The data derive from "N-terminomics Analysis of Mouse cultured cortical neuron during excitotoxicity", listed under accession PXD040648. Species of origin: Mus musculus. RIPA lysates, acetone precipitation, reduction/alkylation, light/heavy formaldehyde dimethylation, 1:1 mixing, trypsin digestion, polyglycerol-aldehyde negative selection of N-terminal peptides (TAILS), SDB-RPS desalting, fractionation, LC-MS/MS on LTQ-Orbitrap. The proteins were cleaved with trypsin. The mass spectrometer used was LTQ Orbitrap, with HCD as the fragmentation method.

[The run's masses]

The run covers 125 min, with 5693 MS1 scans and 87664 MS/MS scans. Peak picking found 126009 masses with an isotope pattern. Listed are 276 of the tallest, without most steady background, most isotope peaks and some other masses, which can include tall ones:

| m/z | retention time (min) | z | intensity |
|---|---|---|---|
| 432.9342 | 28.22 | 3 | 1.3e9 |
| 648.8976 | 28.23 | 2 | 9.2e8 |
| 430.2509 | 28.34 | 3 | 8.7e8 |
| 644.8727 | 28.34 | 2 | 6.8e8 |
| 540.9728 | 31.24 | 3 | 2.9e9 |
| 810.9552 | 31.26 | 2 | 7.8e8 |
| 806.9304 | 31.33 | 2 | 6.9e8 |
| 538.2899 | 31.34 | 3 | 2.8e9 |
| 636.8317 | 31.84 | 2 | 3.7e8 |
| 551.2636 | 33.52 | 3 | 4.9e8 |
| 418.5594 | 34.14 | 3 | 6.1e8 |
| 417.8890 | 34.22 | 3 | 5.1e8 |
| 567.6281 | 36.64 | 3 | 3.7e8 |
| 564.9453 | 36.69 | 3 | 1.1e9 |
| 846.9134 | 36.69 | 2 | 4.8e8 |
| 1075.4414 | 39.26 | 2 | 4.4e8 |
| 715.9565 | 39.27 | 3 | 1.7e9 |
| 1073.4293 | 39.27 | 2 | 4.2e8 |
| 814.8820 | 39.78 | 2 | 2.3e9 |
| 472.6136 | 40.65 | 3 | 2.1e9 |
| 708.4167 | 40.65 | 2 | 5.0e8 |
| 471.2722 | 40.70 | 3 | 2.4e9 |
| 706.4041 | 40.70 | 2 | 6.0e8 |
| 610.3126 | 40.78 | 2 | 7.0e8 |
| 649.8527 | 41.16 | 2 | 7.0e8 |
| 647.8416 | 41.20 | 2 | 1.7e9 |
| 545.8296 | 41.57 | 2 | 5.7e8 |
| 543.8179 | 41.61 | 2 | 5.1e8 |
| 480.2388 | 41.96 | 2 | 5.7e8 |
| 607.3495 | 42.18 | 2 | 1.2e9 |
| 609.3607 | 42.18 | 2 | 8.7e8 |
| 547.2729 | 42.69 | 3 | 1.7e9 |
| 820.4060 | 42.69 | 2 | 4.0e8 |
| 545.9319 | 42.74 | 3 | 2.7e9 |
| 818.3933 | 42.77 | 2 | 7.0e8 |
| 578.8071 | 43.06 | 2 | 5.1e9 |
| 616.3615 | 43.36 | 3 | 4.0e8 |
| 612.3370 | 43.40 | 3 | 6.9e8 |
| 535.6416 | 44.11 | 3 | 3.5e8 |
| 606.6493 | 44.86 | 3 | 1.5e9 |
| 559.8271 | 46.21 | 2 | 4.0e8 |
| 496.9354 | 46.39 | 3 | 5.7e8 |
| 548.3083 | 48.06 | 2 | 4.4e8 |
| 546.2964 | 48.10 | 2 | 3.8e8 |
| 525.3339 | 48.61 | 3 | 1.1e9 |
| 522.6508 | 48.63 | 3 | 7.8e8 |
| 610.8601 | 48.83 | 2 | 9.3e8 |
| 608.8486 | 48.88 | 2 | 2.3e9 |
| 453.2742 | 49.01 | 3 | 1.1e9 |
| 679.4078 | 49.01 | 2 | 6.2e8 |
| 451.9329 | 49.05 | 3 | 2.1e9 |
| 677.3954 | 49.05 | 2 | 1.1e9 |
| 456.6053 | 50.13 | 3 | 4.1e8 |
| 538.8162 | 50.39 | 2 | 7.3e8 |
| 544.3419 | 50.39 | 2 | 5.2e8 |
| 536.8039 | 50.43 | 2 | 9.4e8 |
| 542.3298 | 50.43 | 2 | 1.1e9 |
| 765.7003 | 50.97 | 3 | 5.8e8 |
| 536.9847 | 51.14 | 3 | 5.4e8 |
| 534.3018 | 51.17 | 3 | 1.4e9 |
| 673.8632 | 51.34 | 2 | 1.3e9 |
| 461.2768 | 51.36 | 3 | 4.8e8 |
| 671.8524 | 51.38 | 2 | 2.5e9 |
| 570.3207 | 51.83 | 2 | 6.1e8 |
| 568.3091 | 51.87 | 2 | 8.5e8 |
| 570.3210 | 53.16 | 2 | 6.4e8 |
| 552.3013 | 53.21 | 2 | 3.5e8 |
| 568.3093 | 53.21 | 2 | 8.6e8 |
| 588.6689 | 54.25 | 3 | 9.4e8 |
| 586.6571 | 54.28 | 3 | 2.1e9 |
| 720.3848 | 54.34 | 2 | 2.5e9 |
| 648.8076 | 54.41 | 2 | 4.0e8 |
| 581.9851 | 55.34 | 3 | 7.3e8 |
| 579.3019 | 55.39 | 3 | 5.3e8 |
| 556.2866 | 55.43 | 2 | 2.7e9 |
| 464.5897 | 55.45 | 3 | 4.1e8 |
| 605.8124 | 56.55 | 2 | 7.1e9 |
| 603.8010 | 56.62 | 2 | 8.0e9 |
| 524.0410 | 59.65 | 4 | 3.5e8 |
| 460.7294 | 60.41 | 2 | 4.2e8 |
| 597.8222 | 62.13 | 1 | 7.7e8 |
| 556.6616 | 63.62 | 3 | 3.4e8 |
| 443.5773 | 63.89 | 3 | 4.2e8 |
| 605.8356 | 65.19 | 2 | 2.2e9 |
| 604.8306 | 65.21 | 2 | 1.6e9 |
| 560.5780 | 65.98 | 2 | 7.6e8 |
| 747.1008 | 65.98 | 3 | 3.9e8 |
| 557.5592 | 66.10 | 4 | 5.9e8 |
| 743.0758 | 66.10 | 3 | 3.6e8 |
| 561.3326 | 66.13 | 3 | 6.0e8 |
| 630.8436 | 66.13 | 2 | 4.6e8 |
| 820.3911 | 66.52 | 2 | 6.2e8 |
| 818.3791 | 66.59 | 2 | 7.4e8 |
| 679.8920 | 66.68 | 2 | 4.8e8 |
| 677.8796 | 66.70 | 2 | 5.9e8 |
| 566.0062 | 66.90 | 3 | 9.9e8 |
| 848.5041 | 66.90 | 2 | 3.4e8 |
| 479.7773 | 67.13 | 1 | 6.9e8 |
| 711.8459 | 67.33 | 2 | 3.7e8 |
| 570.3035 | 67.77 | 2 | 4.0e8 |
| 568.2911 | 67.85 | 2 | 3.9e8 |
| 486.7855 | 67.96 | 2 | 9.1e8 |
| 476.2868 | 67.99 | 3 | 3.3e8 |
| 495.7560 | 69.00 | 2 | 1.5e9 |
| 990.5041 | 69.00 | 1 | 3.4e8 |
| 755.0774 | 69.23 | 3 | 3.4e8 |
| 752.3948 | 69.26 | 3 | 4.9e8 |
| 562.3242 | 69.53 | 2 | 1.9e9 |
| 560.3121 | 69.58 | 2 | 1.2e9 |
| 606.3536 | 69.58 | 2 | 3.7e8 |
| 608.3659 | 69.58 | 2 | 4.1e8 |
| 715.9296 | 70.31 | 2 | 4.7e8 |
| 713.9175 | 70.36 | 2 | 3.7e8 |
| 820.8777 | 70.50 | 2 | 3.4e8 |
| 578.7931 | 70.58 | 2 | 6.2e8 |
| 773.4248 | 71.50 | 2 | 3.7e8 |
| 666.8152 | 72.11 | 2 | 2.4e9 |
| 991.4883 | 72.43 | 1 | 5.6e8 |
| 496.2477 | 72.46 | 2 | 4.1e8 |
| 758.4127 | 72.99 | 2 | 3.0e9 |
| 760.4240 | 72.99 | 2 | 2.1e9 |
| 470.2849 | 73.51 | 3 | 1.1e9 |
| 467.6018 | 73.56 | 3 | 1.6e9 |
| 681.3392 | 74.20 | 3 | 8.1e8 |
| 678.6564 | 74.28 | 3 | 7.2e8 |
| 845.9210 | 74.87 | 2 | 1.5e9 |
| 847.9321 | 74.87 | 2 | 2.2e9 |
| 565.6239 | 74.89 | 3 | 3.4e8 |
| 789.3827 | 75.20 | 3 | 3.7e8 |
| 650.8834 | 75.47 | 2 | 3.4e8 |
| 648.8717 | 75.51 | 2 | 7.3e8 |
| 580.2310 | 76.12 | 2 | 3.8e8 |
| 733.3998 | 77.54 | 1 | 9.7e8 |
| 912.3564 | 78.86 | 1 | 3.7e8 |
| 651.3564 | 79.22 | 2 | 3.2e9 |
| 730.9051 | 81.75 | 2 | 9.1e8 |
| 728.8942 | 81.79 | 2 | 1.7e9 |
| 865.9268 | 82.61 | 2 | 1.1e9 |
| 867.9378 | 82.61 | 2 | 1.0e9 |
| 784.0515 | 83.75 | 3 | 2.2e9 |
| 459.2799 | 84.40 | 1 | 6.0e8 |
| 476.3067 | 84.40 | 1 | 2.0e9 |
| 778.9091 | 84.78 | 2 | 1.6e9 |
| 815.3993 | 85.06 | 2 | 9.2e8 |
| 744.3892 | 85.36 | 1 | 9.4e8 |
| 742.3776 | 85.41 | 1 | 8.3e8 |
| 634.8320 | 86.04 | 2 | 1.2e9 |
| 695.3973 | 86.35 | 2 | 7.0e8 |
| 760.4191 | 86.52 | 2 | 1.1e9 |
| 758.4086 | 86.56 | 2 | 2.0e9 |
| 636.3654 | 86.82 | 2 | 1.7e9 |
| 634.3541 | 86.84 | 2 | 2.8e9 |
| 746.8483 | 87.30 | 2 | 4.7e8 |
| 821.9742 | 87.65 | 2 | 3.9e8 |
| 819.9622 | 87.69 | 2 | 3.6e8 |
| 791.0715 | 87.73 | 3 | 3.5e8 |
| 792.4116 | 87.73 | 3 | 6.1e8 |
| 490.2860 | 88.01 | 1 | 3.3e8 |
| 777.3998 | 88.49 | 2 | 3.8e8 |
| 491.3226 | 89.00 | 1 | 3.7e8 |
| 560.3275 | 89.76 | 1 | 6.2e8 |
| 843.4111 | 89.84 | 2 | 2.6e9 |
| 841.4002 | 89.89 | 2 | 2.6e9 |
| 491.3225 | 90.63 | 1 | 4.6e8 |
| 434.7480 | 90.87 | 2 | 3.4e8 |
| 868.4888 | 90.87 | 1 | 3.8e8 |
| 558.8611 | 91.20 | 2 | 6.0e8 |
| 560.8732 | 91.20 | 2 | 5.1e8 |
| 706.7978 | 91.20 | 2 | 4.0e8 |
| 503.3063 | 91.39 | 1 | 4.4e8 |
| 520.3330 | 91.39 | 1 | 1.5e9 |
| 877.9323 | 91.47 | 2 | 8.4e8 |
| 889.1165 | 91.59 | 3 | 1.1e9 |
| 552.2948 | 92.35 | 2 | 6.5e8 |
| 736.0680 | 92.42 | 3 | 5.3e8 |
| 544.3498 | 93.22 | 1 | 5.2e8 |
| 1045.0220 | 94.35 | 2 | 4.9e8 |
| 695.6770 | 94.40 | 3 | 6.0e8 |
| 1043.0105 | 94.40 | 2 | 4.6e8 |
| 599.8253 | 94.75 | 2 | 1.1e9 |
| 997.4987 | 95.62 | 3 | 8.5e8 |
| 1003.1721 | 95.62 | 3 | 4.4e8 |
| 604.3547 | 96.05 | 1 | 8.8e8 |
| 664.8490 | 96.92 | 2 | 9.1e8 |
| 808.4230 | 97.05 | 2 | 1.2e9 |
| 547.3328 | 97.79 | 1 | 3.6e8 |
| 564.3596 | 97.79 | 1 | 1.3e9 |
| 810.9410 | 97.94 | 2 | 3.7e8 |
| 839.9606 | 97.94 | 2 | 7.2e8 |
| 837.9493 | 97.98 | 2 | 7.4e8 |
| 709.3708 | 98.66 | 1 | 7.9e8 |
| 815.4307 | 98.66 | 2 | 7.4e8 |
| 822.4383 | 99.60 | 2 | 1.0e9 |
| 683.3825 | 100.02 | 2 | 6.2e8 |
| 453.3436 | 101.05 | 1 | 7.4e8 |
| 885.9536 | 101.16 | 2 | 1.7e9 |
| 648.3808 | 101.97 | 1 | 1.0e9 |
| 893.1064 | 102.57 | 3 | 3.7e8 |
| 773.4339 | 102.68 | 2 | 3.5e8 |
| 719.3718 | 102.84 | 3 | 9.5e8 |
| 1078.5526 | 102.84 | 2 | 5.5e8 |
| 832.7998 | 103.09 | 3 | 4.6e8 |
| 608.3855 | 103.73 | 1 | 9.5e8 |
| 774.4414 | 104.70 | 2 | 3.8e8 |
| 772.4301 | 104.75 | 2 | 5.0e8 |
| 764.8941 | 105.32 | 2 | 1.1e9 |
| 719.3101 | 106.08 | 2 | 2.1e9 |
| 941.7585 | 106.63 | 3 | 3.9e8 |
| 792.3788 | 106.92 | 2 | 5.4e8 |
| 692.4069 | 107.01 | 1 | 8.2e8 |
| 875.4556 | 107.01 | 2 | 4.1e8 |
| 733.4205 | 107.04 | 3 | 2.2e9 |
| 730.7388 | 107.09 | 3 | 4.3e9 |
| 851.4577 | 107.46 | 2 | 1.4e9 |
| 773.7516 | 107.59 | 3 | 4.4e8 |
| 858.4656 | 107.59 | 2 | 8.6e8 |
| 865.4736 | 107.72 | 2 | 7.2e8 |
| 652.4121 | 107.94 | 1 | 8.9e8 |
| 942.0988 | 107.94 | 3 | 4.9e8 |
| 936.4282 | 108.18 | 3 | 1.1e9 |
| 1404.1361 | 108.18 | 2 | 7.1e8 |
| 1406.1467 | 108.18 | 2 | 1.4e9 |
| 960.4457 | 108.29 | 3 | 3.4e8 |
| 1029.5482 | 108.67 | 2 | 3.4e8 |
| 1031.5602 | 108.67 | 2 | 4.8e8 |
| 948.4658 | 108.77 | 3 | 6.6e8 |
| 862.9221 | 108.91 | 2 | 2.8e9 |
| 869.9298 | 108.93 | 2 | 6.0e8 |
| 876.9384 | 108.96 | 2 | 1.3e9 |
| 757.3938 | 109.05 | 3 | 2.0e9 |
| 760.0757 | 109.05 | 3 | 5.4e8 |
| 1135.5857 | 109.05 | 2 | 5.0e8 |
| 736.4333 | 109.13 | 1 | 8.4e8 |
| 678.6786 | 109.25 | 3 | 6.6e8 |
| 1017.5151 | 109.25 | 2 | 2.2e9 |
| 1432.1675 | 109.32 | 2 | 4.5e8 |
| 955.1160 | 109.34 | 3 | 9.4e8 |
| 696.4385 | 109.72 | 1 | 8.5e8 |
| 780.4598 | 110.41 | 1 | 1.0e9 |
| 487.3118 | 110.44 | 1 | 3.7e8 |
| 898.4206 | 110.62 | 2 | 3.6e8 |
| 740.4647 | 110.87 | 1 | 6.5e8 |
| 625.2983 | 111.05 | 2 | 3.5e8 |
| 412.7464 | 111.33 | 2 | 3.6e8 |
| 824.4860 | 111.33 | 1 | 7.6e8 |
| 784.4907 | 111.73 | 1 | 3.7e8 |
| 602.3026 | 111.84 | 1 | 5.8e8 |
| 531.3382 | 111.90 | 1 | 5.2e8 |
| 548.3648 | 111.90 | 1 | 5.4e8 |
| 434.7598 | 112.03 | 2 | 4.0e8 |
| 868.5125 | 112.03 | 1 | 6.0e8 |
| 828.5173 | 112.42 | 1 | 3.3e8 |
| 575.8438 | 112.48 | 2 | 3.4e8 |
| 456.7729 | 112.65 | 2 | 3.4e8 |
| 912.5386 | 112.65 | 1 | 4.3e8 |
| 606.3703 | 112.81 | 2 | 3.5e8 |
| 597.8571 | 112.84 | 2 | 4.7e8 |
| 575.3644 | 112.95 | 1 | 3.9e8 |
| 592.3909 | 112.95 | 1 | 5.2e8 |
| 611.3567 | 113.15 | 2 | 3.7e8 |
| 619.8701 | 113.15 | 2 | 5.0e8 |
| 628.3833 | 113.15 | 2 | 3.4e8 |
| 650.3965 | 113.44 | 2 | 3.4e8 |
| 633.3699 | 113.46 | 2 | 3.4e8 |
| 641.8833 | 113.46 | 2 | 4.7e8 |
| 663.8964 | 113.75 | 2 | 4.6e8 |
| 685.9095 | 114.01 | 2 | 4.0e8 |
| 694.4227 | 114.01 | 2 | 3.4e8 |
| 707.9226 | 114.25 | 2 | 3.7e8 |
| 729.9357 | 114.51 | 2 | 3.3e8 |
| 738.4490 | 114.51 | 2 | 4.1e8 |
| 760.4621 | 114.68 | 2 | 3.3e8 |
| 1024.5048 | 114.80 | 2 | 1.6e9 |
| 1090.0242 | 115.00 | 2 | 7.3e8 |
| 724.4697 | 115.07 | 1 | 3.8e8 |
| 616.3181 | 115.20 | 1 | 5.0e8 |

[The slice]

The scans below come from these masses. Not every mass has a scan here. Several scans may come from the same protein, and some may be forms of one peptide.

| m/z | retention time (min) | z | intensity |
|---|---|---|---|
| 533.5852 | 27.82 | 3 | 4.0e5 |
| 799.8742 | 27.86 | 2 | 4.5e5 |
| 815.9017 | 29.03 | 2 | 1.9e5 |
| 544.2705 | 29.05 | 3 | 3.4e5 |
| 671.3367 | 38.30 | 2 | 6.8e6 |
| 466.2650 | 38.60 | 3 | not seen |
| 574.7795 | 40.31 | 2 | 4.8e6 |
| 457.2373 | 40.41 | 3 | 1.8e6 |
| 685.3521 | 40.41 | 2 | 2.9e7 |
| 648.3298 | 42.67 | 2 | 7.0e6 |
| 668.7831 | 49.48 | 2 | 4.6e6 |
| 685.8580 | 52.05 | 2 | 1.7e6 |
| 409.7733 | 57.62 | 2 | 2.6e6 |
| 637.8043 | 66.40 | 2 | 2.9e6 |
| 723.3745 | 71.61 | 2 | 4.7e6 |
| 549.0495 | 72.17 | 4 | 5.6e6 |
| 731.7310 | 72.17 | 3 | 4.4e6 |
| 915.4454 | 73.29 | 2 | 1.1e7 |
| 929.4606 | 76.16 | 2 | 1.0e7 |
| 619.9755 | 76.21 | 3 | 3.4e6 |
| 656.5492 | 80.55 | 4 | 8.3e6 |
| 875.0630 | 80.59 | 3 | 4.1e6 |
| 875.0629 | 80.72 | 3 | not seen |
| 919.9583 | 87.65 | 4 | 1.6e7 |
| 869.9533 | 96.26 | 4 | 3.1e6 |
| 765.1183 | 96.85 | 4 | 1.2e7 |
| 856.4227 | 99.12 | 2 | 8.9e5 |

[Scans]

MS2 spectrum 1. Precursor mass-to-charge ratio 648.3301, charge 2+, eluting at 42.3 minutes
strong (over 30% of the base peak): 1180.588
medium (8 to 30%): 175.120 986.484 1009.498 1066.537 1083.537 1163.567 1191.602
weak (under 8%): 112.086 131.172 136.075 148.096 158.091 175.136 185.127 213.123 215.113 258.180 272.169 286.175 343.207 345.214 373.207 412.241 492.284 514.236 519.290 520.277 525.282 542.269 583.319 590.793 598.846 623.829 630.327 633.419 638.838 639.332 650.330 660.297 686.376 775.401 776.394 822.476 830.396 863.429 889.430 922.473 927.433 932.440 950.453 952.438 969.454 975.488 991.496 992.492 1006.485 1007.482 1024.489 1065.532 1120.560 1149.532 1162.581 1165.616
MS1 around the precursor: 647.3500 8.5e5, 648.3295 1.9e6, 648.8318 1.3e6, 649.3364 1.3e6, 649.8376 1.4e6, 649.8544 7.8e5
Candidate peptides:
* (+28.03)-SPPPGMGLNQNR - 90%
Protein: Splicing factor, proline- and glutamine-rich (Sfpq, Q8VIJ6)
Ion assignments: {"175.120": "y1", "889.430": "y8", "986.484": "y9", "1083.537": "y10", "542.269": "y10 2+", "1180.588": "y11", "590.793": "y11 2+", "213.123": "b2", "158.091": "y1-NH3", "514.236": "y4-NH3", "969.454": "y9-NH3", "1163.567": "y11-NH3", "185.127": "a2", "639.332": "parent-H2O 2+", "112.086": "immonium R-NH3"}

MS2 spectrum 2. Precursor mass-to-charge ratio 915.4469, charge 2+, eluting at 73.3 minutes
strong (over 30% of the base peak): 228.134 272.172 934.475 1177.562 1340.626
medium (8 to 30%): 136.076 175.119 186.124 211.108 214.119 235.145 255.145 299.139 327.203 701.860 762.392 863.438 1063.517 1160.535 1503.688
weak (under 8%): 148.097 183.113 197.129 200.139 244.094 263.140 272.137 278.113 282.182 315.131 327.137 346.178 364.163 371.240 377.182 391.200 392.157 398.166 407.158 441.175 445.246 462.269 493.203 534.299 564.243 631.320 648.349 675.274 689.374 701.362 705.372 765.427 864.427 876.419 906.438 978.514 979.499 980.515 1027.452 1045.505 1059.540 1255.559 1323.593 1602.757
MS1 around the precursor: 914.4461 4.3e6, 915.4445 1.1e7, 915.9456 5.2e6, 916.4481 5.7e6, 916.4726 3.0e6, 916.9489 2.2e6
Candidate peptides:
* INVYYNEATGGNYVPR - 99%
Protein: Tubulin beta-4A chain (Tubb4a, Q9D6F9)
Ion assignments: {"175.119": "y1", "272.172": "y2", "371.240": "y3", "534.299": "y4", "648.349": "y5", "705.372": "y6", "762.392": "y7", "863.438": "y8", "934.475": "y9", "1063.517": "y10", "1177.562": "y11", "1340.626": "y12", "1503.688": "y13", "1602.757": "y14", "228.134": "b2", "327.203": "b3", "255.145": "y2-NH3", "631.320": "y5-NH3", "1045.505": "y10-H2O", "1160.535": "y11-NH3", "1323.593": "y12-NH3", "211.108": "b2-NH3", "200.139": "a2", "906.438": "parent-H2O 2+", "186.124": "int NV-CO", "197.129": "int VP", "214.119": "int NV", "235.145": "int VY-CO", "244.094": "int NE", "263.140": "int VY", "278.113": "int YN", "299.139": "int YY-CO", "315.131": "int NEA", "327.137": "int YY", "377.182": "int NVY", "392.157": "int GGNY", "407.158": "int YNE", "441.175": "int YYN", "136.076": "immonium Y"}

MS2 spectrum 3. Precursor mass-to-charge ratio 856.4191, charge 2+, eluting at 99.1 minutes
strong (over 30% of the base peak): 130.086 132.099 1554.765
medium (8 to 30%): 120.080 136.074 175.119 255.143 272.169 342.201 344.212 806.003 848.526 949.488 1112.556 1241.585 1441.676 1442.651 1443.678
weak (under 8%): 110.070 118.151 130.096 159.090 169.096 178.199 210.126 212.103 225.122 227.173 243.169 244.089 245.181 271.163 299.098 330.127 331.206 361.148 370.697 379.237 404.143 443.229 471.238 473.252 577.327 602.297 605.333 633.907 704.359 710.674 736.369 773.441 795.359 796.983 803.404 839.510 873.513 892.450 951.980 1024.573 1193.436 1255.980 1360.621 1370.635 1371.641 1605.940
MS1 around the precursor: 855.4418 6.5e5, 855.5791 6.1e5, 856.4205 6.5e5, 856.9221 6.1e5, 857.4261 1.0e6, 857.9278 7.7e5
Candidate peptides:
* (+28.03)-EIAEEYGGVMVSFPR - 90%
Protein: Vigilin (Hdlbp, Q8VDJ3)
Ion assignments: {"175.119": "y1", "272.169": "y2", "605.333": "y5", "736.369": "y6", "949.488": "y9", "1112.556": "y10", "1241.585": "y11", "1370.635": "y12", "1441.676": "y13", "1554.765": "y14", "271.163": "b2", "342.201": "b3", "471.238": "b4", "255.143": "y2-NH3", "130.086": "a1", "243.169": "a2", "330.127": "int AEE", "120.080": "immonium F", "136.074": "immonium Y", "1371.641": "y12 M+1"}

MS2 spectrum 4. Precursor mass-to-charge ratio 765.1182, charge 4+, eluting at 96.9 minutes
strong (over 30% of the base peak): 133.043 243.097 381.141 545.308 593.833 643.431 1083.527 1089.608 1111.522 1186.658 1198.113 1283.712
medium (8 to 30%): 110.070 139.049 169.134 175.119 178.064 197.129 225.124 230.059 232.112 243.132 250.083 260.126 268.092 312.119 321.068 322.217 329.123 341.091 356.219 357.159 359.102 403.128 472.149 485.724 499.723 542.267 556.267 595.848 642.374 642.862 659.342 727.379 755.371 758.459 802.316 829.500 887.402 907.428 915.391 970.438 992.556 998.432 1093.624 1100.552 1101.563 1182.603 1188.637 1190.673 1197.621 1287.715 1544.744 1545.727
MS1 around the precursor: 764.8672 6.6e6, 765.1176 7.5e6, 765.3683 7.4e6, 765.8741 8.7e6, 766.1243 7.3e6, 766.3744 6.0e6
Candidate peptides:
* AEC(+57.02)C(+57.02)VPVC(+57.02)PR(+28.03)PM(+15.99)C(+57.02)IPPPYADLGK(+28.03)AAR - 35%
Protein: Non-selective voltage-gated ion channel VDAC2 (Vdac2, Q60930), if the peptide is right
Ion assignments: {"175.119": "y1", "643.431": "y6", "322.217": "y6 2+", "758.459": "y7", "829.500": "y8", "992.556": "y9", "1089.608": "y10", "545.308": "y10 2+", "1186.658": "y11", "593.833": "y11 2+", "1283.712": "y12", "357.159": "int C(+57.02)VP", "133.043": "immonium C(cam)"}

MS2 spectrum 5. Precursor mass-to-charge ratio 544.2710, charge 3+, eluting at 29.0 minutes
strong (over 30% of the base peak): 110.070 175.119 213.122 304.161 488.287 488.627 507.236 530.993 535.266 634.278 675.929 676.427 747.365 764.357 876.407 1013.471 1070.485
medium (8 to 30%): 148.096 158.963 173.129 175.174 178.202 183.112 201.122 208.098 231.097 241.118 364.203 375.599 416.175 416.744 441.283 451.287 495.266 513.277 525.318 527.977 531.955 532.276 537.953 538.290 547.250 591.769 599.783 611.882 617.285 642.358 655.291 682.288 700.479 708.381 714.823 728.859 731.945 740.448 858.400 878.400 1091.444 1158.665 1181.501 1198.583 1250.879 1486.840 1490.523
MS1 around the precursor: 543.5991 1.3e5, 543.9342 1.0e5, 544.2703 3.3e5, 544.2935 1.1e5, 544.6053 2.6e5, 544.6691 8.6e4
Candidate peptides:
* (+32.06)-AVTEQGHELSNEER - 90%
Protein: 14-3-3 protein beta/alpha (Ywhab, Q9CQV8)
Ion assignments: {"175.119": "y1", "304.161": "y2", "547.250": "y4", "634.278": "y5", "747.365": "y6", "876.407": "y7", "1013.471": "y8", "507.236": "y8 2+", "1070.485": "y9", "599.783": "y10 2+", "714.823": "y12 2+", "764.357": "y13 2+", "1198.583": "b11", "728.859": "b13 2+", "416.175": "y3-NH3", "208.098": "y3-H2O 2+", "858.400": "y7-H2O", "1181.501": "y10-NH3", "655.291": "y11-H2O 2+", "175.174": "a2", "173.129": "int VT-CO", "183.112": "int VT-H2O", "201.122": "int VT", "231.097": "int TE", "110.070": "immonium H"}

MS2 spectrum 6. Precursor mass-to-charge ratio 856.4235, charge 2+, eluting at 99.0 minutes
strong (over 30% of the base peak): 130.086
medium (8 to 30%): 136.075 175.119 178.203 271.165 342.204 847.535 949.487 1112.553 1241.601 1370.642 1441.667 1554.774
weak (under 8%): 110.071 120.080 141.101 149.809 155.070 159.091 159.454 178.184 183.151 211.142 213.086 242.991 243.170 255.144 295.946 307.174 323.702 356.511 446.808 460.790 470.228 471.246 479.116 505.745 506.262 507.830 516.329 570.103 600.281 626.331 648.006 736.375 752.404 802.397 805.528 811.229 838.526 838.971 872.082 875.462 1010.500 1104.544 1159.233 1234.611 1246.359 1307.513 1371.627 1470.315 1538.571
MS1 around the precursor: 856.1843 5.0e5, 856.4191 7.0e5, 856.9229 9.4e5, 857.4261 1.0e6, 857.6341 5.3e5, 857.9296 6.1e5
The same precursor as scan 3 and at about the same time. Recurring here: scan 3's y1, y6, y9, y10, y11, y12, y13 and y14.
Candidate peptides:
* (+28.03)-EIAEEYGGVMVSFPR - 90%
Protein: Vigilin (Hdlbp, Q8VDJ3)
Ion assignments: {"175.119": "y1", "506.262": "y4", "736.375": "y6", "949.487": "y9", "1112.553": "y10", "1241.601": "y11", "1370.642": "y12", "1441.667": "y13", "1554.774": "y14", "271.165": "b2", "342.204": "b3", "471.246": "b4", "600.281": "b5", "255.144": "y2-NH3", "130.086": "a1", "243.170": "a2", "120.080": "immonium F", "136.075": "immonium Y"}

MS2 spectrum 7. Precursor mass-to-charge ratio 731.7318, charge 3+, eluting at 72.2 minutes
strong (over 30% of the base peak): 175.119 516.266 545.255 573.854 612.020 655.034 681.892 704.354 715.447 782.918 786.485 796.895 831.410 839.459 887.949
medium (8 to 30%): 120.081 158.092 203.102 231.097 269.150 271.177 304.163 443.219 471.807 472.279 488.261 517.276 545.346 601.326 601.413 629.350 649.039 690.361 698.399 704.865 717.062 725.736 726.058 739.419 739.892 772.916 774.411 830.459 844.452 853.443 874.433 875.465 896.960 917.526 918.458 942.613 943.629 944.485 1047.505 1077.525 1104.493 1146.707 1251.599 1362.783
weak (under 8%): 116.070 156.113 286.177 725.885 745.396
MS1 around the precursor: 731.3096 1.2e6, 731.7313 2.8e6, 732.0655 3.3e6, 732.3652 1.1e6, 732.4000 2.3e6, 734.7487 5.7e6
Candidate peptides:
* TEEK(+28.03)ISDSEGFK(+28.03)ANLSLLR - 90%
Protein: Splicing factor, proline- and glutamine-rich (Sfpq, Q8VIJ6)
Ion assignments: {"175.119": "y1", "601.413": "y5", "715.447": "y6", "786.485": "y7", "942.613": "y8", "471.807": "y8 2+", "545.346": "y9 2+", "1146.707": "y10", "573.854": "y10 2+", "1362.783": "y12", "681.892": "y12 2+", "739.419": "y13 2+", "782.918": "y14 2+", "839.459": "y15 2+", "917.526": "y16 2+", "612.020": "y16 3+", "655.034": "y17 3+", "231.097": "b2", "516.266": "b4", "629.350": "b5", "831.410": "b7", "918.458": "b8", "1047.505": "b9", "1104.493": "b10", "704.354": "b12 2+", "796.895": "b14 2+", "853.443": "b15 2+", "896.960": "b16 2+", "158.092": "y1-NH3", "271.177": "y2-NH3", "774.411": "y14-NH3 2+", "830.459": "y15-H2O 2+", "887.949": "b16-H2O 2+", "944.485": "b17-H2O 2+", "203.102": "a2", "725.736": "parent-H2O 3+", "726.058": "parent-NH3 3+", "286.177": "int EK(+28.03)", "472.279": "int K(+28.03)ISD", "120.081": "immonium F"}

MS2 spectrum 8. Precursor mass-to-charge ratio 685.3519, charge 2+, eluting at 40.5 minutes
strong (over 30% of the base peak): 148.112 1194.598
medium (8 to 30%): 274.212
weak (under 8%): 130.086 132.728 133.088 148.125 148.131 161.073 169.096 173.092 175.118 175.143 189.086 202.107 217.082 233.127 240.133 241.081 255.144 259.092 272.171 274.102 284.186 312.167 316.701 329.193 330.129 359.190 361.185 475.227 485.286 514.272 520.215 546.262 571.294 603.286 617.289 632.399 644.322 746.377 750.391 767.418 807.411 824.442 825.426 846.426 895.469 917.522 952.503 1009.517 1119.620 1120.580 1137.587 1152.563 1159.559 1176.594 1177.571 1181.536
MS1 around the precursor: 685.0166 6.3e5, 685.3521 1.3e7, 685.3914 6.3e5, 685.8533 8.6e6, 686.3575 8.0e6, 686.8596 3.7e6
Candidate peptides:
* (+28.03)-FGQGGAGPVGGQGPR - 90%
Protein: Splicing factor, proline- and glutamine-rich (Sfpq, Q8VIJ6)
Ion assignments: {"175.118": "y1", "272.171": "y2", "329.193": "y3", "514.272": "y5", "571.294": "y6", "767.418": "y8", "824.442": "y9", "895.469": "y10", "952.503": "y11", "1009.517": "y12", "1137.587": "y13", "1194.598": "y14", "233.127": "b2", "361.185": "b3", "475.227": "b5", "546.262": "b6", "603.286": "b7", "255.144": "y2-NH3", "312.167": "y3-NH3", "750.391": "y8-NH3", "807.411": "y9-NH3", "1177.571": "b14-H2O", "148.112": "a1"}

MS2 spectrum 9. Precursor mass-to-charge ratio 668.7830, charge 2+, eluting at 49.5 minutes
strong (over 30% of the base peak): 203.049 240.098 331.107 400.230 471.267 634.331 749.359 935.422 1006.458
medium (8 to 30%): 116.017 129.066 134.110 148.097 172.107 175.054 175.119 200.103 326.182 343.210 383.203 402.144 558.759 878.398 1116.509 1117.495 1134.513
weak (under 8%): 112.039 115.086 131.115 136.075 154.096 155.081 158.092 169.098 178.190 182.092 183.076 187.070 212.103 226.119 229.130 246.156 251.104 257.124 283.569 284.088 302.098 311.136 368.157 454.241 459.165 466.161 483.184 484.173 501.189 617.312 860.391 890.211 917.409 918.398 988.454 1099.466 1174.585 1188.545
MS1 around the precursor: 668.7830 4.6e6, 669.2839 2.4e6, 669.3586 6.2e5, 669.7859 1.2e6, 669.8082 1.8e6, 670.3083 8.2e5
Candidate peptides:
* (+42.01)-C(+57.02)QAGEDYAGPAR - 99%
Protein: Cytoplasmic tRNA 2-thiolation protein 2 (Ctu2, Q3U308)
Ion assignments: {"175.119": "y1", "246.156": "y2", "343.210": "y3", "400.230": "y4", "471.267": "y5", "634.331": "y6", "749.359": "y7", "878.398": "y8", "935.422": "y9", "1006.458": "y10", "1134.513": "y11", "203.049": "b1", "331.107": "b2", "402.144": "b3", "459.165": "b4", "158.092": "y1-NH3", "229.130": "y2-NH3", "326.182": "y3-NH3", "383.203": "y4-NH3", "454.241": "y5-NH3", "860.391": "y8-H2O", "917.409": "y9-H2O", "918.398": "y9-NH3", "988.454": "y10-H2O", "1116.509": "y11-H2O", "1117.495": "y11-NH3", "558.759": "y11-H2O 2+", "175.054": "a1", "129.066": "int AG", "155.081": "int GP", "169.098": "int PA", "172.107": "int QA-CO", "187.070": "int GE", "200.103": "int QA", "226.119": "int AGP", "257.124": "int QAG", "284.088": "int GED-H2O", "302.098": "int GED", "136.075": "immonium Y"}

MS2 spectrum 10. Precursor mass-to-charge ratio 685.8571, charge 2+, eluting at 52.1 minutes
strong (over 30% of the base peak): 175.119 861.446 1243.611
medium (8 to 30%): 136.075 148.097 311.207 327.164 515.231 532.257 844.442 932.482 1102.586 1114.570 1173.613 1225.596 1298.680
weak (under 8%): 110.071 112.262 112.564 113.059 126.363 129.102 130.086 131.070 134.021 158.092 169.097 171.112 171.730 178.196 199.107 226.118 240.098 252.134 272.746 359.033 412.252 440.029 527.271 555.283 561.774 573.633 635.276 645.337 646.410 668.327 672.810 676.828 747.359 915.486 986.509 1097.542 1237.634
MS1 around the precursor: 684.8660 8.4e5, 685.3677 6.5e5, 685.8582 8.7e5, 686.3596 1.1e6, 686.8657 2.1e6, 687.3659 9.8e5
Candidate peptides:
* (+28.03)-VEQAAQAIPMER - 90%
Protein: Amyloid beta precursor like protein 1 (Aplp1, Q03157)
Ion assignments: {"175.119": "y1", "532.257": "y4", "645.337": "y5", "844.442": "y7", "915.486": "y8", "986.509": "y9", "1114.570": "y10", "1243.611": "y11", "158.092": "y1-NH3", "515.231": "y4-NH3", "1097.542": "y10-NH3", "1225.596": "y11-H2O"}

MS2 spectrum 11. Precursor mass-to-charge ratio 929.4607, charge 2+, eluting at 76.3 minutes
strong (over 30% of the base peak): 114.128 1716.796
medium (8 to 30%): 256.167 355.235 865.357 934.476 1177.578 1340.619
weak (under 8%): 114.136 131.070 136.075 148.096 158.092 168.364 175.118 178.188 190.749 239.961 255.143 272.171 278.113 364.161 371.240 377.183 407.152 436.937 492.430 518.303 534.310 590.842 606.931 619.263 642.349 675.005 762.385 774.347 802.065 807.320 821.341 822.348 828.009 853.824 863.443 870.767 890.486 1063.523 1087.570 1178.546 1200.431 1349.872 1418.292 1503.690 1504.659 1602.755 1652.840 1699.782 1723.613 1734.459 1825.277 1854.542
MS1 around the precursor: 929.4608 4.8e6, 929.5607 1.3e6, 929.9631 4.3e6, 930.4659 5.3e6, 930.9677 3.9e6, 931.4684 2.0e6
Against scan 2, the neutral mass is about 28.03 Da heavier. Shared peaks include scan 2's y7, y8, y9, y10, y11, y12, y13 and y14. Shifted by that mass: scan 2's b2 to 256.167, b3 to 355.235.
Candidate peptides:
* (+28.03)-INVYYNEATGGNYVPR - 90%
Protein: Tubulin beta-4A chain (Tubb4a, Q9D6F9)
Ion assignments: {"175.118": "y1", "272.171": "y2", "371.240": "y3", "534.310": "y4", "762.385": "y7", "863.443": "y8", "934.476": "y9", "1063.523": "y10", "1177.578": "y11", "1340.619": "y12", "1503.690": "y13", "1602.755": "y14", "1716.796": "y15", "256.167": "b2", "355.235": "b3", "518.303": "b4", "158.092": "y1-NH3", "255.143": "y2-NH3", "1699.782": "y15-NH3", "114.128": "a1", "278.113": "int YN", "377.183": "int NVY", "136.075": "immonium Y"}

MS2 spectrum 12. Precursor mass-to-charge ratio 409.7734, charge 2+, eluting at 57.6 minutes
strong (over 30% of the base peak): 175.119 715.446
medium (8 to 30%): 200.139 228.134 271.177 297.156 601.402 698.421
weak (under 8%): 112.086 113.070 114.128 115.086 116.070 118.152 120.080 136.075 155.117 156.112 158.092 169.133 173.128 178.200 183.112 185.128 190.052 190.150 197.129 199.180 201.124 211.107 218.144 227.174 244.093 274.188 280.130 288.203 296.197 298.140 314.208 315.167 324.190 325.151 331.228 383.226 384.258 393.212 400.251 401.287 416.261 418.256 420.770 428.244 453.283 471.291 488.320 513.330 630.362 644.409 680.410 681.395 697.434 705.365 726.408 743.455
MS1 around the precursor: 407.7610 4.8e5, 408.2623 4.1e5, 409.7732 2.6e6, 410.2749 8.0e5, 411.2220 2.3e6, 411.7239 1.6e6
Relative to scan 7, the neutral mass is about 1374.64 Da lighter. Recurring here: that scan's y1, y5 and y6.
Candidate peptides:
* (+32.06)-ANLSLLR - 90%
Protein: Splicing factor, proline- and glutamine-rich (Sfpq, Q8VIJ6)
Ion assignments: {"175.119": "y1", "288.203": "y2", "401.287": "y3", "488.320": "y4", "601.402": "y5", "715.446": "y6", "218.144": "b2", "331.228": "b3", "418.256": "b4", "158.092": "y1-NH3", "271.177": "y2-NH3", "384.258": "y3-NH3", "471.291": "y4-NH3", "697.434": "y6-H2O", "698.421": "y6-NH3", "400.251": "b4-H2O", "513.330": "b5-H2O", "190.150": "a2", "173.128": "int LS-CO", "183.112": "int LS-H2O", "199.180": "int LL-CO", "200.139": "int NL-CO", "201.124": "int LS", "227.174": "int LL", "228.134": "int NL", "296.197": "int LSL-H2O", "297.156": "int NLS-H2O", "314.208": "int LSL", "315.167": "int NLS", "112.086": "immonium R-NH3"}

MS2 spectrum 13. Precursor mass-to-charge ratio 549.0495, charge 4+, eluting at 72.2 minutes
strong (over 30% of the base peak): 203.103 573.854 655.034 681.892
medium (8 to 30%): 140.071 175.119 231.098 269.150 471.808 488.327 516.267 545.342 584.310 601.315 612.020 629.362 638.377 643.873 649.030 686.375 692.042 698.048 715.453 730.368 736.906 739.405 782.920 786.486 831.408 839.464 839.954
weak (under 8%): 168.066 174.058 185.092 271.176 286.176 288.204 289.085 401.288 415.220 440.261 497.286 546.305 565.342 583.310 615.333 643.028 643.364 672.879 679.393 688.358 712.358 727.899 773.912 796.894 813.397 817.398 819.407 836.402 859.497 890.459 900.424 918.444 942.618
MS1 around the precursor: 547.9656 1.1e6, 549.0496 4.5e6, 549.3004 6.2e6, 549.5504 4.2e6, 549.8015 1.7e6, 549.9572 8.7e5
The same neutral mass as scan 7, at another charge and at about the same time. Shared peaks include scan 7's y9 2+, y10 2+, y12 2+, y13 2+, y14 2+, y15 2+, y16 3+ and y17 3+.
Candidate peptides:
* TEEK(+28.03)ISDSEGFK(+28.03)ANLSLLR - 85%
Protein: Splicing factor, proline- and glutamine-rich (Sfpq, Q8VIJ6)
Ion assignments: {"175.119": "y1", "288.204": "y2", "401.288": "y3", "715.453": "y6", "786.486": "y7", "942.618": "y8", "471.808": "y8 2+", "545.342": "y9 2+", "573.854": "y10 2+", "638.377": "y11 2+", "681.892": "y12 2+", "739.405": "y13 2+", "782.920": "y14 2+", "839.464": "y15 2+", "612.020": "y16 3+", "655.034": "y17 3+", "698.048": "y18 3+", "231.098": "b2", "516.267": "b4", "831.408": "b7", "918.444": "b8", "796.894": "b14 2+", "271.176": "y2-NH3", "565.342": "y10-NH3 2+", "773.912": "y14-H2O 2+", "813.397": "b7-H2O", "900.424": "b8-H2O", "203.103": "a2", "286.176": "int EK(+28.03)", "415.220": "int EEK(+28.03)"}

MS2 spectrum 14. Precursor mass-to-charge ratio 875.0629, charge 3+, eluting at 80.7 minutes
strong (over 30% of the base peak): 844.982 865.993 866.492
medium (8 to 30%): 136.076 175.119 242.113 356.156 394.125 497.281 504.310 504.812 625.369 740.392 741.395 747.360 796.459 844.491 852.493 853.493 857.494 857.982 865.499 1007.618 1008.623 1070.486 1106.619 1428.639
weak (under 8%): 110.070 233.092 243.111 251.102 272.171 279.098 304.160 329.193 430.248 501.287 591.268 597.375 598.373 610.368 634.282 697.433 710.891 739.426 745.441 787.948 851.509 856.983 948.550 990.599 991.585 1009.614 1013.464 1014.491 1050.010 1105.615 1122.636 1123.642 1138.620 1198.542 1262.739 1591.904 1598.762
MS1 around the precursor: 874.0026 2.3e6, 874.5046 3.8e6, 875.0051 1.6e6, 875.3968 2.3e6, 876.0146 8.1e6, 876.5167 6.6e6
Against scan 5, the neutral mass is about 992.38 Da heavier. The peaks in common include scan 5's y1, y2, y5, y6, y8 and y9.
Candidate peptides:
* YDDMAAAMK(+28.03)AVTEQGHELSNEER - 85%
Protein: 14-3-3 protein beta/alpha (Ywhab, Q9CQV8)
Ion assignments: {"175.119": "y1", "304.160": "y2", "634.282": "y5", "747.360": "y6", "1013.464": "y8", "1070.486": "y9", "1198.542": "y10", "1428.639": "y12", "1598.762": "y14", "1014.491": "y18 2+", "1050.010": "y19 2+", "279.098": "b2", "394.125": "b3", "591.268": "y10-NH3 2+", "251.102": "a2", "110.070": "immonium H", "136.076": "immonium Y"}

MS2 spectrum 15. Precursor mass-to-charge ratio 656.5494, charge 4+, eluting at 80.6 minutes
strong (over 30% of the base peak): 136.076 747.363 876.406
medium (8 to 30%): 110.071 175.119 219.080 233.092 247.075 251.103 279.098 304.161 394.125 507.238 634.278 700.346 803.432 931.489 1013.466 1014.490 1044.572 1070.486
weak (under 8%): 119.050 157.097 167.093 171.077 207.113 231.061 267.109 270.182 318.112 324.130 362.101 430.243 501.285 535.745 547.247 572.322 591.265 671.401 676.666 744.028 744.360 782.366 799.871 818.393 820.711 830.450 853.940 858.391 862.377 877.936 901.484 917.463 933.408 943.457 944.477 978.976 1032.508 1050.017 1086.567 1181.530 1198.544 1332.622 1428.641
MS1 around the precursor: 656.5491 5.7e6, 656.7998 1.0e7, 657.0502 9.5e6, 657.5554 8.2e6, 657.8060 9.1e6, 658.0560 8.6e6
Same neutral mass as scan 14, in a different charge state and at about the same time. The peaks in common include that scan's y5, y6, y8, y9, y10, y12, y18 2+ and y19 2+.
Candidate peptides:
* YDDMAAAMK(+28.03)AVTEQGHELSNEER - 90%
Protein: 14-3-3 protein beta/alpha (Ywhab, Q9CQV8)
Ion assignments: {"175.119": "y1", "304.161": "y2", "547.247": "y4", "634.278": "y5", "747.363": "y6", "876.406": "y7", "1013.466": "y8", "507.238": "y8 2+", "1070.486": "y9", "535.745": "y9 2+", "1198.544": "y10", "1428.641": "y12", "799.871": "y14 2+", "877.936": "y15 2+", "943.457": "y16 2+", "978.976": "y17 2+", "1014.490": "y18 2+", "676.666": "y18 3+", "1050.017": "y19 2+", "700.346": "y19 3+", "744.028": "y20 3+", "782.366": "y21 3+", "820.711": "y22 3+", "279.098": "b2", "394.125": "b3", "858.391": "y7-H2O", "591.265": "y10-NH3 2+", "251.103": "a2", "219.080": "int DM-CO", "231.061": "int DD", "247.075": "int DM", "267.109": "int HE", "318.112": "int DMA", "324.130": "int GHE", "362.101": "int DDM", "110.071": "immonium H", "136.076": "immonium Y", "744.360": "y20 3+ M+1"}

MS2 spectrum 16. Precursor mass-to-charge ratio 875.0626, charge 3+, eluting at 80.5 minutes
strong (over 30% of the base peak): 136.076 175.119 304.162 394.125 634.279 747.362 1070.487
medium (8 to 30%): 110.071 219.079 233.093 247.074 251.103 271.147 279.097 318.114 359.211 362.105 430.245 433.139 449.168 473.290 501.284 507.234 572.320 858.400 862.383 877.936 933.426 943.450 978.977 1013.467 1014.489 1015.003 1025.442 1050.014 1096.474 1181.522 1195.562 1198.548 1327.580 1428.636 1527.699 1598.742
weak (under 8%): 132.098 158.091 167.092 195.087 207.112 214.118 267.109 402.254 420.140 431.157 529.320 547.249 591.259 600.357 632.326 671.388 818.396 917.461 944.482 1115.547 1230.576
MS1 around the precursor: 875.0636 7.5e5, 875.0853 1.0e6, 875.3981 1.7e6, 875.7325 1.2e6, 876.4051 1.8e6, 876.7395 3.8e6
Same precursor as scan 14 and at about the same time. Recurring here: that scan's y6, y8, y9, y10, y12, y14, y18 2+ and y19 2+.
Candidate peptides:
* YDDMAAAMK(+28.03)AVTEQGHELSNEER - 90%
Protein: 14-3-3 protein beta/alpha (Ywhab, Q9CQV8)
Ion assignments: {"175.119": "y1", "304.162": "y2", "547.249": "y4", "634.279": "y5", "747.362": "y6", "1013.467": "y8", "507.234": "y8 2+", "1070.487": "y9", "1198.548": "y10", "1327.580": "y11", "1428.636": "y12", "1527.699": "y13", "1598.742": "y14", "877.936": "y15 2+", "943.450": "y16 2+", "978.977": "y17 2+", "1014.489": "y18 2+", "1050.014": "y19 2+", "1115.547": "y20 2+", "1230.576": "y22 2+", "279.097": "b2", "394.125": "b3", "1025.442": "b9", "1096.474": "b10", "1195.562": "b11", "158.091": "y1-NH3", "858.400": "y7-H2O", "1181.522": "y10-NH3", "591.259": "y10-NH3 2+", "251.103": "a2", "167.092": "int GH-CO", "195.087": "int GH", "214.118": "int AAA", "219.079": "int DM-CO", "247.074": "int DM", "267.109": "int HE", "318.114": "int DMA", "359.211": "int AMK(+28.03)", "362.105": "int DDM", "430.245": "int AAMK(+28.03)", "433.139": "int DDMA", "110.071": "immonium H", "136.076": "immonium Y"}

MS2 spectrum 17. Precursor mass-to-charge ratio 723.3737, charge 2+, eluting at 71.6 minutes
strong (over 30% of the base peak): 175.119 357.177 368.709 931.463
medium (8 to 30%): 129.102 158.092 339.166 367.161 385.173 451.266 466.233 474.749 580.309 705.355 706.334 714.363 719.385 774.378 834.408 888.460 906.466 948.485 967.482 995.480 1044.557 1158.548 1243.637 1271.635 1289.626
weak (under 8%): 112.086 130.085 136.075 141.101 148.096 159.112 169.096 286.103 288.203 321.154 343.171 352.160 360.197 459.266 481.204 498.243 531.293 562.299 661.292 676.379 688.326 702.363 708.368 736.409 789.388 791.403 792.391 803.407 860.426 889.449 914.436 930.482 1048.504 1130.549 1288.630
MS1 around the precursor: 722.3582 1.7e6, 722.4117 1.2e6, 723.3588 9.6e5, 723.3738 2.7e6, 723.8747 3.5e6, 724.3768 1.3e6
Candidate peptides:
* (-17.03)-QSSVIPDREYLR - 99%
Protein: Pyridoxine-5'-phosphate oxidase (Pnpo, Q91XF0)
Ion assignments: {"175.119": "y1", "288.203": "y2", "451.266": "y3", "580.309": "y4", "736.409": "y5", "948.485": "y7", "474.749": "y7 2+", "531.293": "y8 2+", "286.103": "b3", "385.173": "b4", "995.480": "b9", "498.243": "b9 2+", "1158.548": "b10", "1271.635": "b11", "158.092": "y1-NH3", "562.299": "y4-H2O", "719.385": "y5-NH3", "834.408": "y6-NH3", "930.482": "y7-H2O", "931.463": "y7-NH3", "466.233": "y7-NH3 2+", "1044.557": "y8-NH3", "367.161": "b4-H2O", "357.177": "a4", "967.482": "a9", "1130.549": "a10", "1243.637": "a11", "714.363": "parent-H2O 2+", "661.292": "int PDREY", "774.378": "int PDREYL", "112.086": "immonium R-NH3", "136.075": "immonium Y"}

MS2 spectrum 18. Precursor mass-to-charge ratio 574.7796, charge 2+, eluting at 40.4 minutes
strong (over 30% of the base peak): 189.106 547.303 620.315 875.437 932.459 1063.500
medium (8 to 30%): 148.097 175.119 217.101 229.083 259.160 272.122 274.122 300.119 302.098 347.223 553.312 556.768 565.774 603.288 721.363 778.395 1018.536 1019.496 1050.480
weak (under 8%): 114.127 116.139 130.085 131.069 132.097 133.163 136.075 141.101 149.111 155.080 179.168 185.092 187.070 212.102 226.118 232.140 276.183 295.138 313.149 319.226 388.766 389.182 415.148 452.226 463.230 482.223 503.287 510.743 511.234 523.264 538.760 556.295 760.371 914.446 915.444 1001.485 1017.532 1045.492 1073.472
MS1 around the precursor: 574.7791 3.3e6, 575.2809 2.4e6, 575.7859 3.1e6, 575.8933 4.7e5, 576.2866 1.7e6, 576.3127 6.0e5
Candidate peptides:
* (+28.03)-GMGPGTPAGYGR - 90%
Protein: Splicing factor, proline- and glutamine-rich (Sfpq, Q8VIJ6)
Ion assignments: {"175.119": "y1", "232.140": "y2", "452.226": "y4", "523.264": "y5", "620.315": "y6", "721.363": "y7", "875.437": "y9", "932.459": "y10", "1063.500": "y11", "217.101": "b2", "274.122": "b3", "603.288": "y6-NH3", "760.371": "y8-H2O", "914.446": "y10-H2O", "1045.492": "y11-H2O", "511.234": "b6-H2O", "189.106": "a2", "565.774": "parent-H2O 2+", "155.080": "int GP", "212.102": "int GPG", "226.118": "int PAG", "313.149": "int GPGT", "389.182": "int PAGY", "136.075": "immonium Y"}

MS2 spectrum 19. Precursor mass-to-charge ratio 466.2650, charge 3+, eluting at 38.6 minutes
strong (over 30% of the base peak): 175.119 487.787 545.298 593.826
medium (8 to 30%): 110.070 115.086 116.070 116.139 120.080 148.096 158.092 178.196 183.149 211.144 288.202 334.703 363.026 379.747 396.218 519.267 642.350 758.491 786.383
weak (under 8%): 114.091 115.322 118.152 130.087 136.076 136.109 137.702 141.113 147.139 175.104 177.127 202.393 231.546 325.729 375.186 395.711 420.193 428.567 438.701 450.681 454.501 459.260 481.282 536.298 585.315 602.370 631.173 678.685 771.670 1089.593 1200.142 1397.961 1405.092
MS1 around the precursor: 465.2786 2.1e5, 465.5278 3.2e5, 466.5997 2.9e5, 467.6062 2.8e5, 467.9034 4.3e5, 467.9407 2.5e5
Candidate peptides:
* IPPDSEK(+28.03)SNLIR - 90%
Protein: Vigilin (Hdlbp, Q8VDJ3)
Ion assignments: {"175.119": "y1", "288.202": "y2", "602.370": "y5", "758.491": "y6", "379.747": "y6 2+", "487.787": "y8 2+", "1089.593": "y9", "545.298": "y9 2+", "593.826": "y10 2+", "396.218": "y10 3+", "642.350": "y11 2+", "428.567": "y11 3+", "211.144": "b2", "158.092": "y1-NH3", "536.298": "y9-H2O 2+", "585.315": "y10-NH3 2+", "183.149": "a2"}

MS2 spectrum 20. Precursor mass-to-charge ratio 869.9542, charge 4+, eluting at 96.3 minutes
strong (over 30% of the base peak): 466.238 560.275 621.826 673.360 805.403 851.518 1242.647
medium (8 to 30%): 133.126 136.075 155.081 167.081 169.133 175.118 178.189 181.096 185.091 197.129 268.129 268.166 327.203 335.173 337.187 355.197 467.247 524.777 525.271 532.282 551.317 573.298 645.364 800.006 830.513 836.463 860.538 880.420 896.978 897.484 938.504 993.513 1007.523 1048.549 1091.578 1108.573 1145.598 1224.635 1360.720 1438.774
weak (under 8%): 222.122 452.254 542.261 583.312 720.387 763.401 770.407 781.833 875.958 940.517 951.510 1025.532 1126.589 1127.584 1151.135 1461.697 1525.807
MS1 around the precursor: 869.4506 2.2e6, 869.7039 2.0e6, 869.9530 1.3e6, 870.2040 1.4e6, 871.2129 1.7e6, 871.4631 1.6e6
Candidate peptides:
* (+28.03)-M(+15.99)ETK(+28.03)LPPASTPTSPSSPGLSPVPPPDK(+28.03)VDGFSR - 40%
Protein: Serine/threonine-protein phosphatase 2A 56 kDa regulatory subunit beta isoform (Ppp2r5b, Q6PD28), if the peptide is right
Ion assignments: {"175.118": "y1", "466.238": "y4", "836.463": "y7", "1048.549": "y9", "524.777": "y9 2+", "1145.598": "y10", "573.298": "y10 2+", "1242.647": "y11", "621.826": "y11 2+", "1438.774": "y13", "1525.807": "y14", "763.401": "y14 2+", "896.978": "y17 2+", "1126.589": "y22 2+", "940.517": "b8", "467.247": "y8-H2O 2+", "1127.584": "y10-H2O", "1224.635": "y11-H2O", "268.166": "int PGL", "355.197": "int SPGL", "452.254": "int PGLSP", "551.317": "int PGLSPV", "583.312": "int PDK(+28.03)VD", "897.484": "y17 2+ M+1"}

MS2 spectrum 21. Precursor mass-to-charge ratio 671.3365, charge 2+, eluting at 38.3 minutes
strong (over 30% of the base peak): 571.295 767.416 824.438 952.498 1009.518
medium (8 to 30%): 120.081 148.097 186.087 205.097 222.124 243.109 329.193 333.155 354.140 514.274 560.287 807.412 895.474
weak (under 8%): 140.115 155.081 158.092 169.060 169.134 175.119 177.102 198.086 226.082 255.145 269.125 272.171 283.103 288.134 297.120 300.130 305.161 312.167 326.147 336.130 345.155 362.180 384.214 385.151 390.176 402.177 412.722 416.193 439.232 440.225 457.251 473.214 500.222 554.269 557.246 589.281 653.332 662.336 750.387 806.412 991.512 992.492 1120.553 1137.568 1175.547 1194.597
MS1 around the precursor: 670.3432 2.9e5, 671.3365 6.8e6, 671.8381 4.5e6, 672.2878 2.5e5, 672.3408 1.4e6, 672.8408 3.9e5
Compared with scan 8, this peptide measures about 28.03 Da lighter. Shared peaks include that scan's y6, y8, y9, y10, y11, y12, y13 and y14. Shifted by that mass: that scan's b2 to 205.097, b3 to 333.155.
Candidate peptides:
* FGQGGAGPVGGQGPR - 99%
Protein: Splicing factor, proline- and glutamine-rich (Sfpq, Q8VIJ6)
Ion assignments: {"175.119": "y1", "272.171": "y2", "329.193": "y3", "457.251": "y4", "514.274": "y5", "571.295": "y6", "767.416": "y8", "384.214": "y8 2+", "824.438": "y9", "412.722": "y9 2+", "895.474": "y10", "952.498": "y11", "1009.518": "y12", "1137.568": "y13", "1194.597": "y14", "205.097": "b2", "333.155": "b3", "390.176": "b4", "158.092": "y1-NH3", "255.145": "y2-NH3", "312.167": "y3-NH3", "440.225": "y4-NH3", "554.269": "y6-NH3", "653.332": "y7-NH3", "750.387": "y8-NH3", "807.412": "y9-NH3", "992.492": "y12-NH3", "1120.553": "y13-NH3", "500.222": "b6-H2O", "557.246": "b7-H2O", "177.102": "a2", "305.161": "a3", "362.180": "a4", "662.336": "parent-H2O 2+", "155.081": "int GP", "186.087": "int GQ", "243.109": "int GQG", "300.130": "int GQGG", "439.232": "int PVGGQ", "120.081": "immonium F"}

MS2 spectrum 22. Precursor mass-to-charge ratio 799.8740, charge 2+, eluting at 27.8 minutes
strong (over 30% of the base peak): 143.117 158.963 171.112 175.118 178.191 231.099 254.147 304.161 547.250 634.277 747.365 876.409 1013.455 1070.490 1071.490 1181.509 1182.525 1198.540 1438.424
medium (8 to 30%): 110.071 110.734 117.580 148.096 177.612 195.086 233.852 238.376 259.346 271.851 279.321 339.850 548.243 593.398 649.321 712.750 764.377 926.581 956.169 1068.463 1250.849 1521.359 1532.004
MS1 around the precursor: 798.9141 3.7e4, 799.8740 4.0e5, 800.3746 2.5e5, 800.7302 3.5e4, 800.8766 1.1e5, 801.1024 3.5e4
Compared with scan 5, the neutral mass is about 32.06 Da lighter. Shared peaks include that scan's y1, y2, y4, y5, y6, y7, y8 and y9.
Candidate peptides:
* AVTEQGHELSNEER - 99%
Protein: 14-3-3 protein beta/alpha (Ywhab, Q9CQV8)
Ion assignments: {"175.118": "y1", "304.161": "y2", "547.250": "y4", "634.277": "y5", "747.365": "y6", "876.409": "y7", "1013.455": "y8", "1070.490": "y9", "1198.540": "y10", "171.112": "b2", "1181.509": "y10-NH3", "254.147": "b3-H2O", "143.117": "a2", "195.086": "int GH", "231.099": "int TE", "110.071": "immonium H", "1071.490": "y9 M+1"}

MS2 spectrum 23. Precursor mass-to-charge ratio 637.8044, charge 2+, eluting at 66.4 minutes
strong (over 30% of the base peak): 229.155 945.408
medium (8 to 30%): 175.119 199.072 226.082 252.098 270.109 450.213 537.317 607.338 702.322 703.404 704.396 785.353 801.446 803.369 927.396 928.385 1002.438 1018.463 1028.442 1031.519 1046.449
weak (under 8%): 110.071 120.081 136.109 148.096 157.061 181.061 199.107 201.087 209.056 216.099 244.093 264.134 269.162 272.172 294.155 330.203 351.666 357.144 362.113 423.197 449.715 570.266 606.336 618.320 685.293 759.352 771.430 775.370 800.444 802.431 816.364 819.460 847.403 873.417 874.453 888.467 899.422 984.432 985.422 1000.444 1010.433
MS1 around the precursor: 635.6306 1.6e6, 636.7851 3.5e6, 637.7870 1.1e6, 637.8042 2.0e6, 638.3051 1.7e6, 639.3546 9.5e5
Candidate peptides:
* ENPGREFDTPL - 90%
Protein: 1-phosphatidylinositol 4,5-bisphosphate phosphodiesterase beta-1 (Plcb1, Q9Z1B3)
Ion assignments: {"229.155": "y2", "330.203": "y3", "1031.519": "y9", "244.093": "b2", "945.408": "b8", "1046.449": "b9", "226.082": "b2-H2O", "927.396": "b8-H2O", "928.385": "b8-NH3", "1028.442": "b9-H2O", "216.099": "a2", "1018.463": "a9", "199.107": "int TP", "702.322": "int PGREFD", "120.081": "immonium F"}

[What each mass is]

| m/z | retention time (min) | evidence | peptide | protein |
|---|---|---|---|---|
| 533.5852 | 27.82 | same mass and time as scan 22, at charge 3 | AVTEQGHELSNEER | Ywhab |
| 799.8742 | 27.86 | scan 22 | AVTEQGHELSNEER | Ywhab |
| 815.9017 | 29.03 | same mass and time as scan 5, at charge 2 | (+32.06)-AVTEQGHELSNEER | Ywhab |
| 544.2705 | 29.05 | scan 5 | (+32.06)-AVTEQGHELSNEER | Ywhab |
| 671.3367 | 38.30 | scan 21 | FGQGGAGPVGGQGPR | Sfpq |
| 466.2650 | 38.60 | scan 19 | IPPDSEK(+28.03)SNLIR | Hdlbp |
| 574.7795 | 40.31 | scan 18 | (+28.03)-GMGPGTPAGYGR | Sfpq |
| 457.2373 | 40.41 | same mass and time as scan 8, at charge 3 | (+28.03)-FGQGGAGPVGGQGPR | Sfpq |
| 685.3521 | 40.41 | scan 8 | (+28.03)-FGQGGAGPVGGQGPR | Sfpq |
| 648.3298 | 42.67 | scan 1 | (+28.03)-SPPPGMGLNQNR | Sfpq |
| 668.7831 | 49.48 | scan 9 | (+42.01)-C(+57.02)QAGEDYAGPAR | Ctu2 |
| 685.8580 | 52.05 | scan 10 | (+28.03)-VEQAAQAIPMER | Aplp1 |
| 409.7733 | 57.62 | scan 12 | (+32.06)-ANLSLLR | Sfpq |
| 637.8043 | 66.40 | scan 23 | ENPGREFDTPL | Plcb1 |
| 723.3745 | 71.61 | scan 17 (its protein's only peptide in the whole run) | (-17.03)-QSSVIPDREYLR | Pnpo (rests on one peptide) |
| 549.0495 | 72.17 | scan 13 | TEEK(+28.03)ISDSEGFK(+28.03)ANLSLLR | Sfpq |
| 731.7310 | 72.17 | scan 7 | TEEK(+28.03)ISDSEGFK(+28.03)ANLSLLR | Sfpq |
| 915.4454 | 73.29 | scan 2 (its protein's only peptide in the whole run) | INVYYNEATGGNYVPR | Tubb4a (rests on one peptide) |
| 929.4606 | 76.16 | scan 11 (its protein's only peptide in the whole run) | (+28.03)-INVYYNEATGGNYVPR | Tubb4a (rests on one peptide) |
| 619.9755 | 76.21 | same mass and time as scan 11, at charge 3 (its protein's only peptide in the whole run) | (+28.03)-INVYYNEATGGNYVPR | Tubb4a (rests on one peptide) |
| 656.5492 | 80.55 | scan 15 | YDDMAAAMK(+28.03)AVTEQGHELSNEER | Ywhab |
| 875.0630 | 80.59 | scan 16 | YDDMAAAMK(+28.03)AVTEQGHELSNEER | Ywhab |
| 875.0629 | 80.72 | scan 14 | YDDMAAAMK(+28.03)AVTEQGHELSNEER | Ywhab |
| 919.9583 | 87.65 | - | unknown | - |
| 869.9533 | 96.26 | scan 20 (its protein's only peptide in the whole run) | (+28.03)-M(+15.99)ETK(+28.03)LPPASTPTSPSSPGLSPVPPPDK(+28.03)VDGFSR (only a guess) | Ppp2r5b, if the peptide is right (rests on one peptide) |
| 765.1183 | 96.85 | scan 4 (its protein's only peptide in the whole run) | AEC(+57.02)C(+57.02)VPVC(+57.02)PR(+28.03)PM(+15.99)C(+57.02)IPPPYADLGK(+28.03)AAR (only a guess) | Vdac2, if the peptide is right (rests on one peptide) |
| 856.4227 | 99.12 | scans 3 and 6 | (+28.03)-EIAEEYGGVMVSFPR | Hdlbp |

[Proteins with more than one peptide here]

- Scans 1, 7, 8, 12, 13, 18 and 21: 5 peptides of Splicing factor, proline- and glutamine-rich (Sfpq, Q8VIJ6). These scans cover residues 33-44, 260-278 and 659-685 of its 699 residues.
- Scans 3, 6 and 19: 2 peptides of Vigilin (Hdlbp, Q8VDJ3). These scans cover residues 471-482 and 825-839 of its 1268 residues.
- Scans 5, 14, 15, 16 and 22: 2 peptides of 14-3-3 protein beta/alpha (Ywhab, Q9CQV8). These scans cover residues 21-43 of its 246 residues.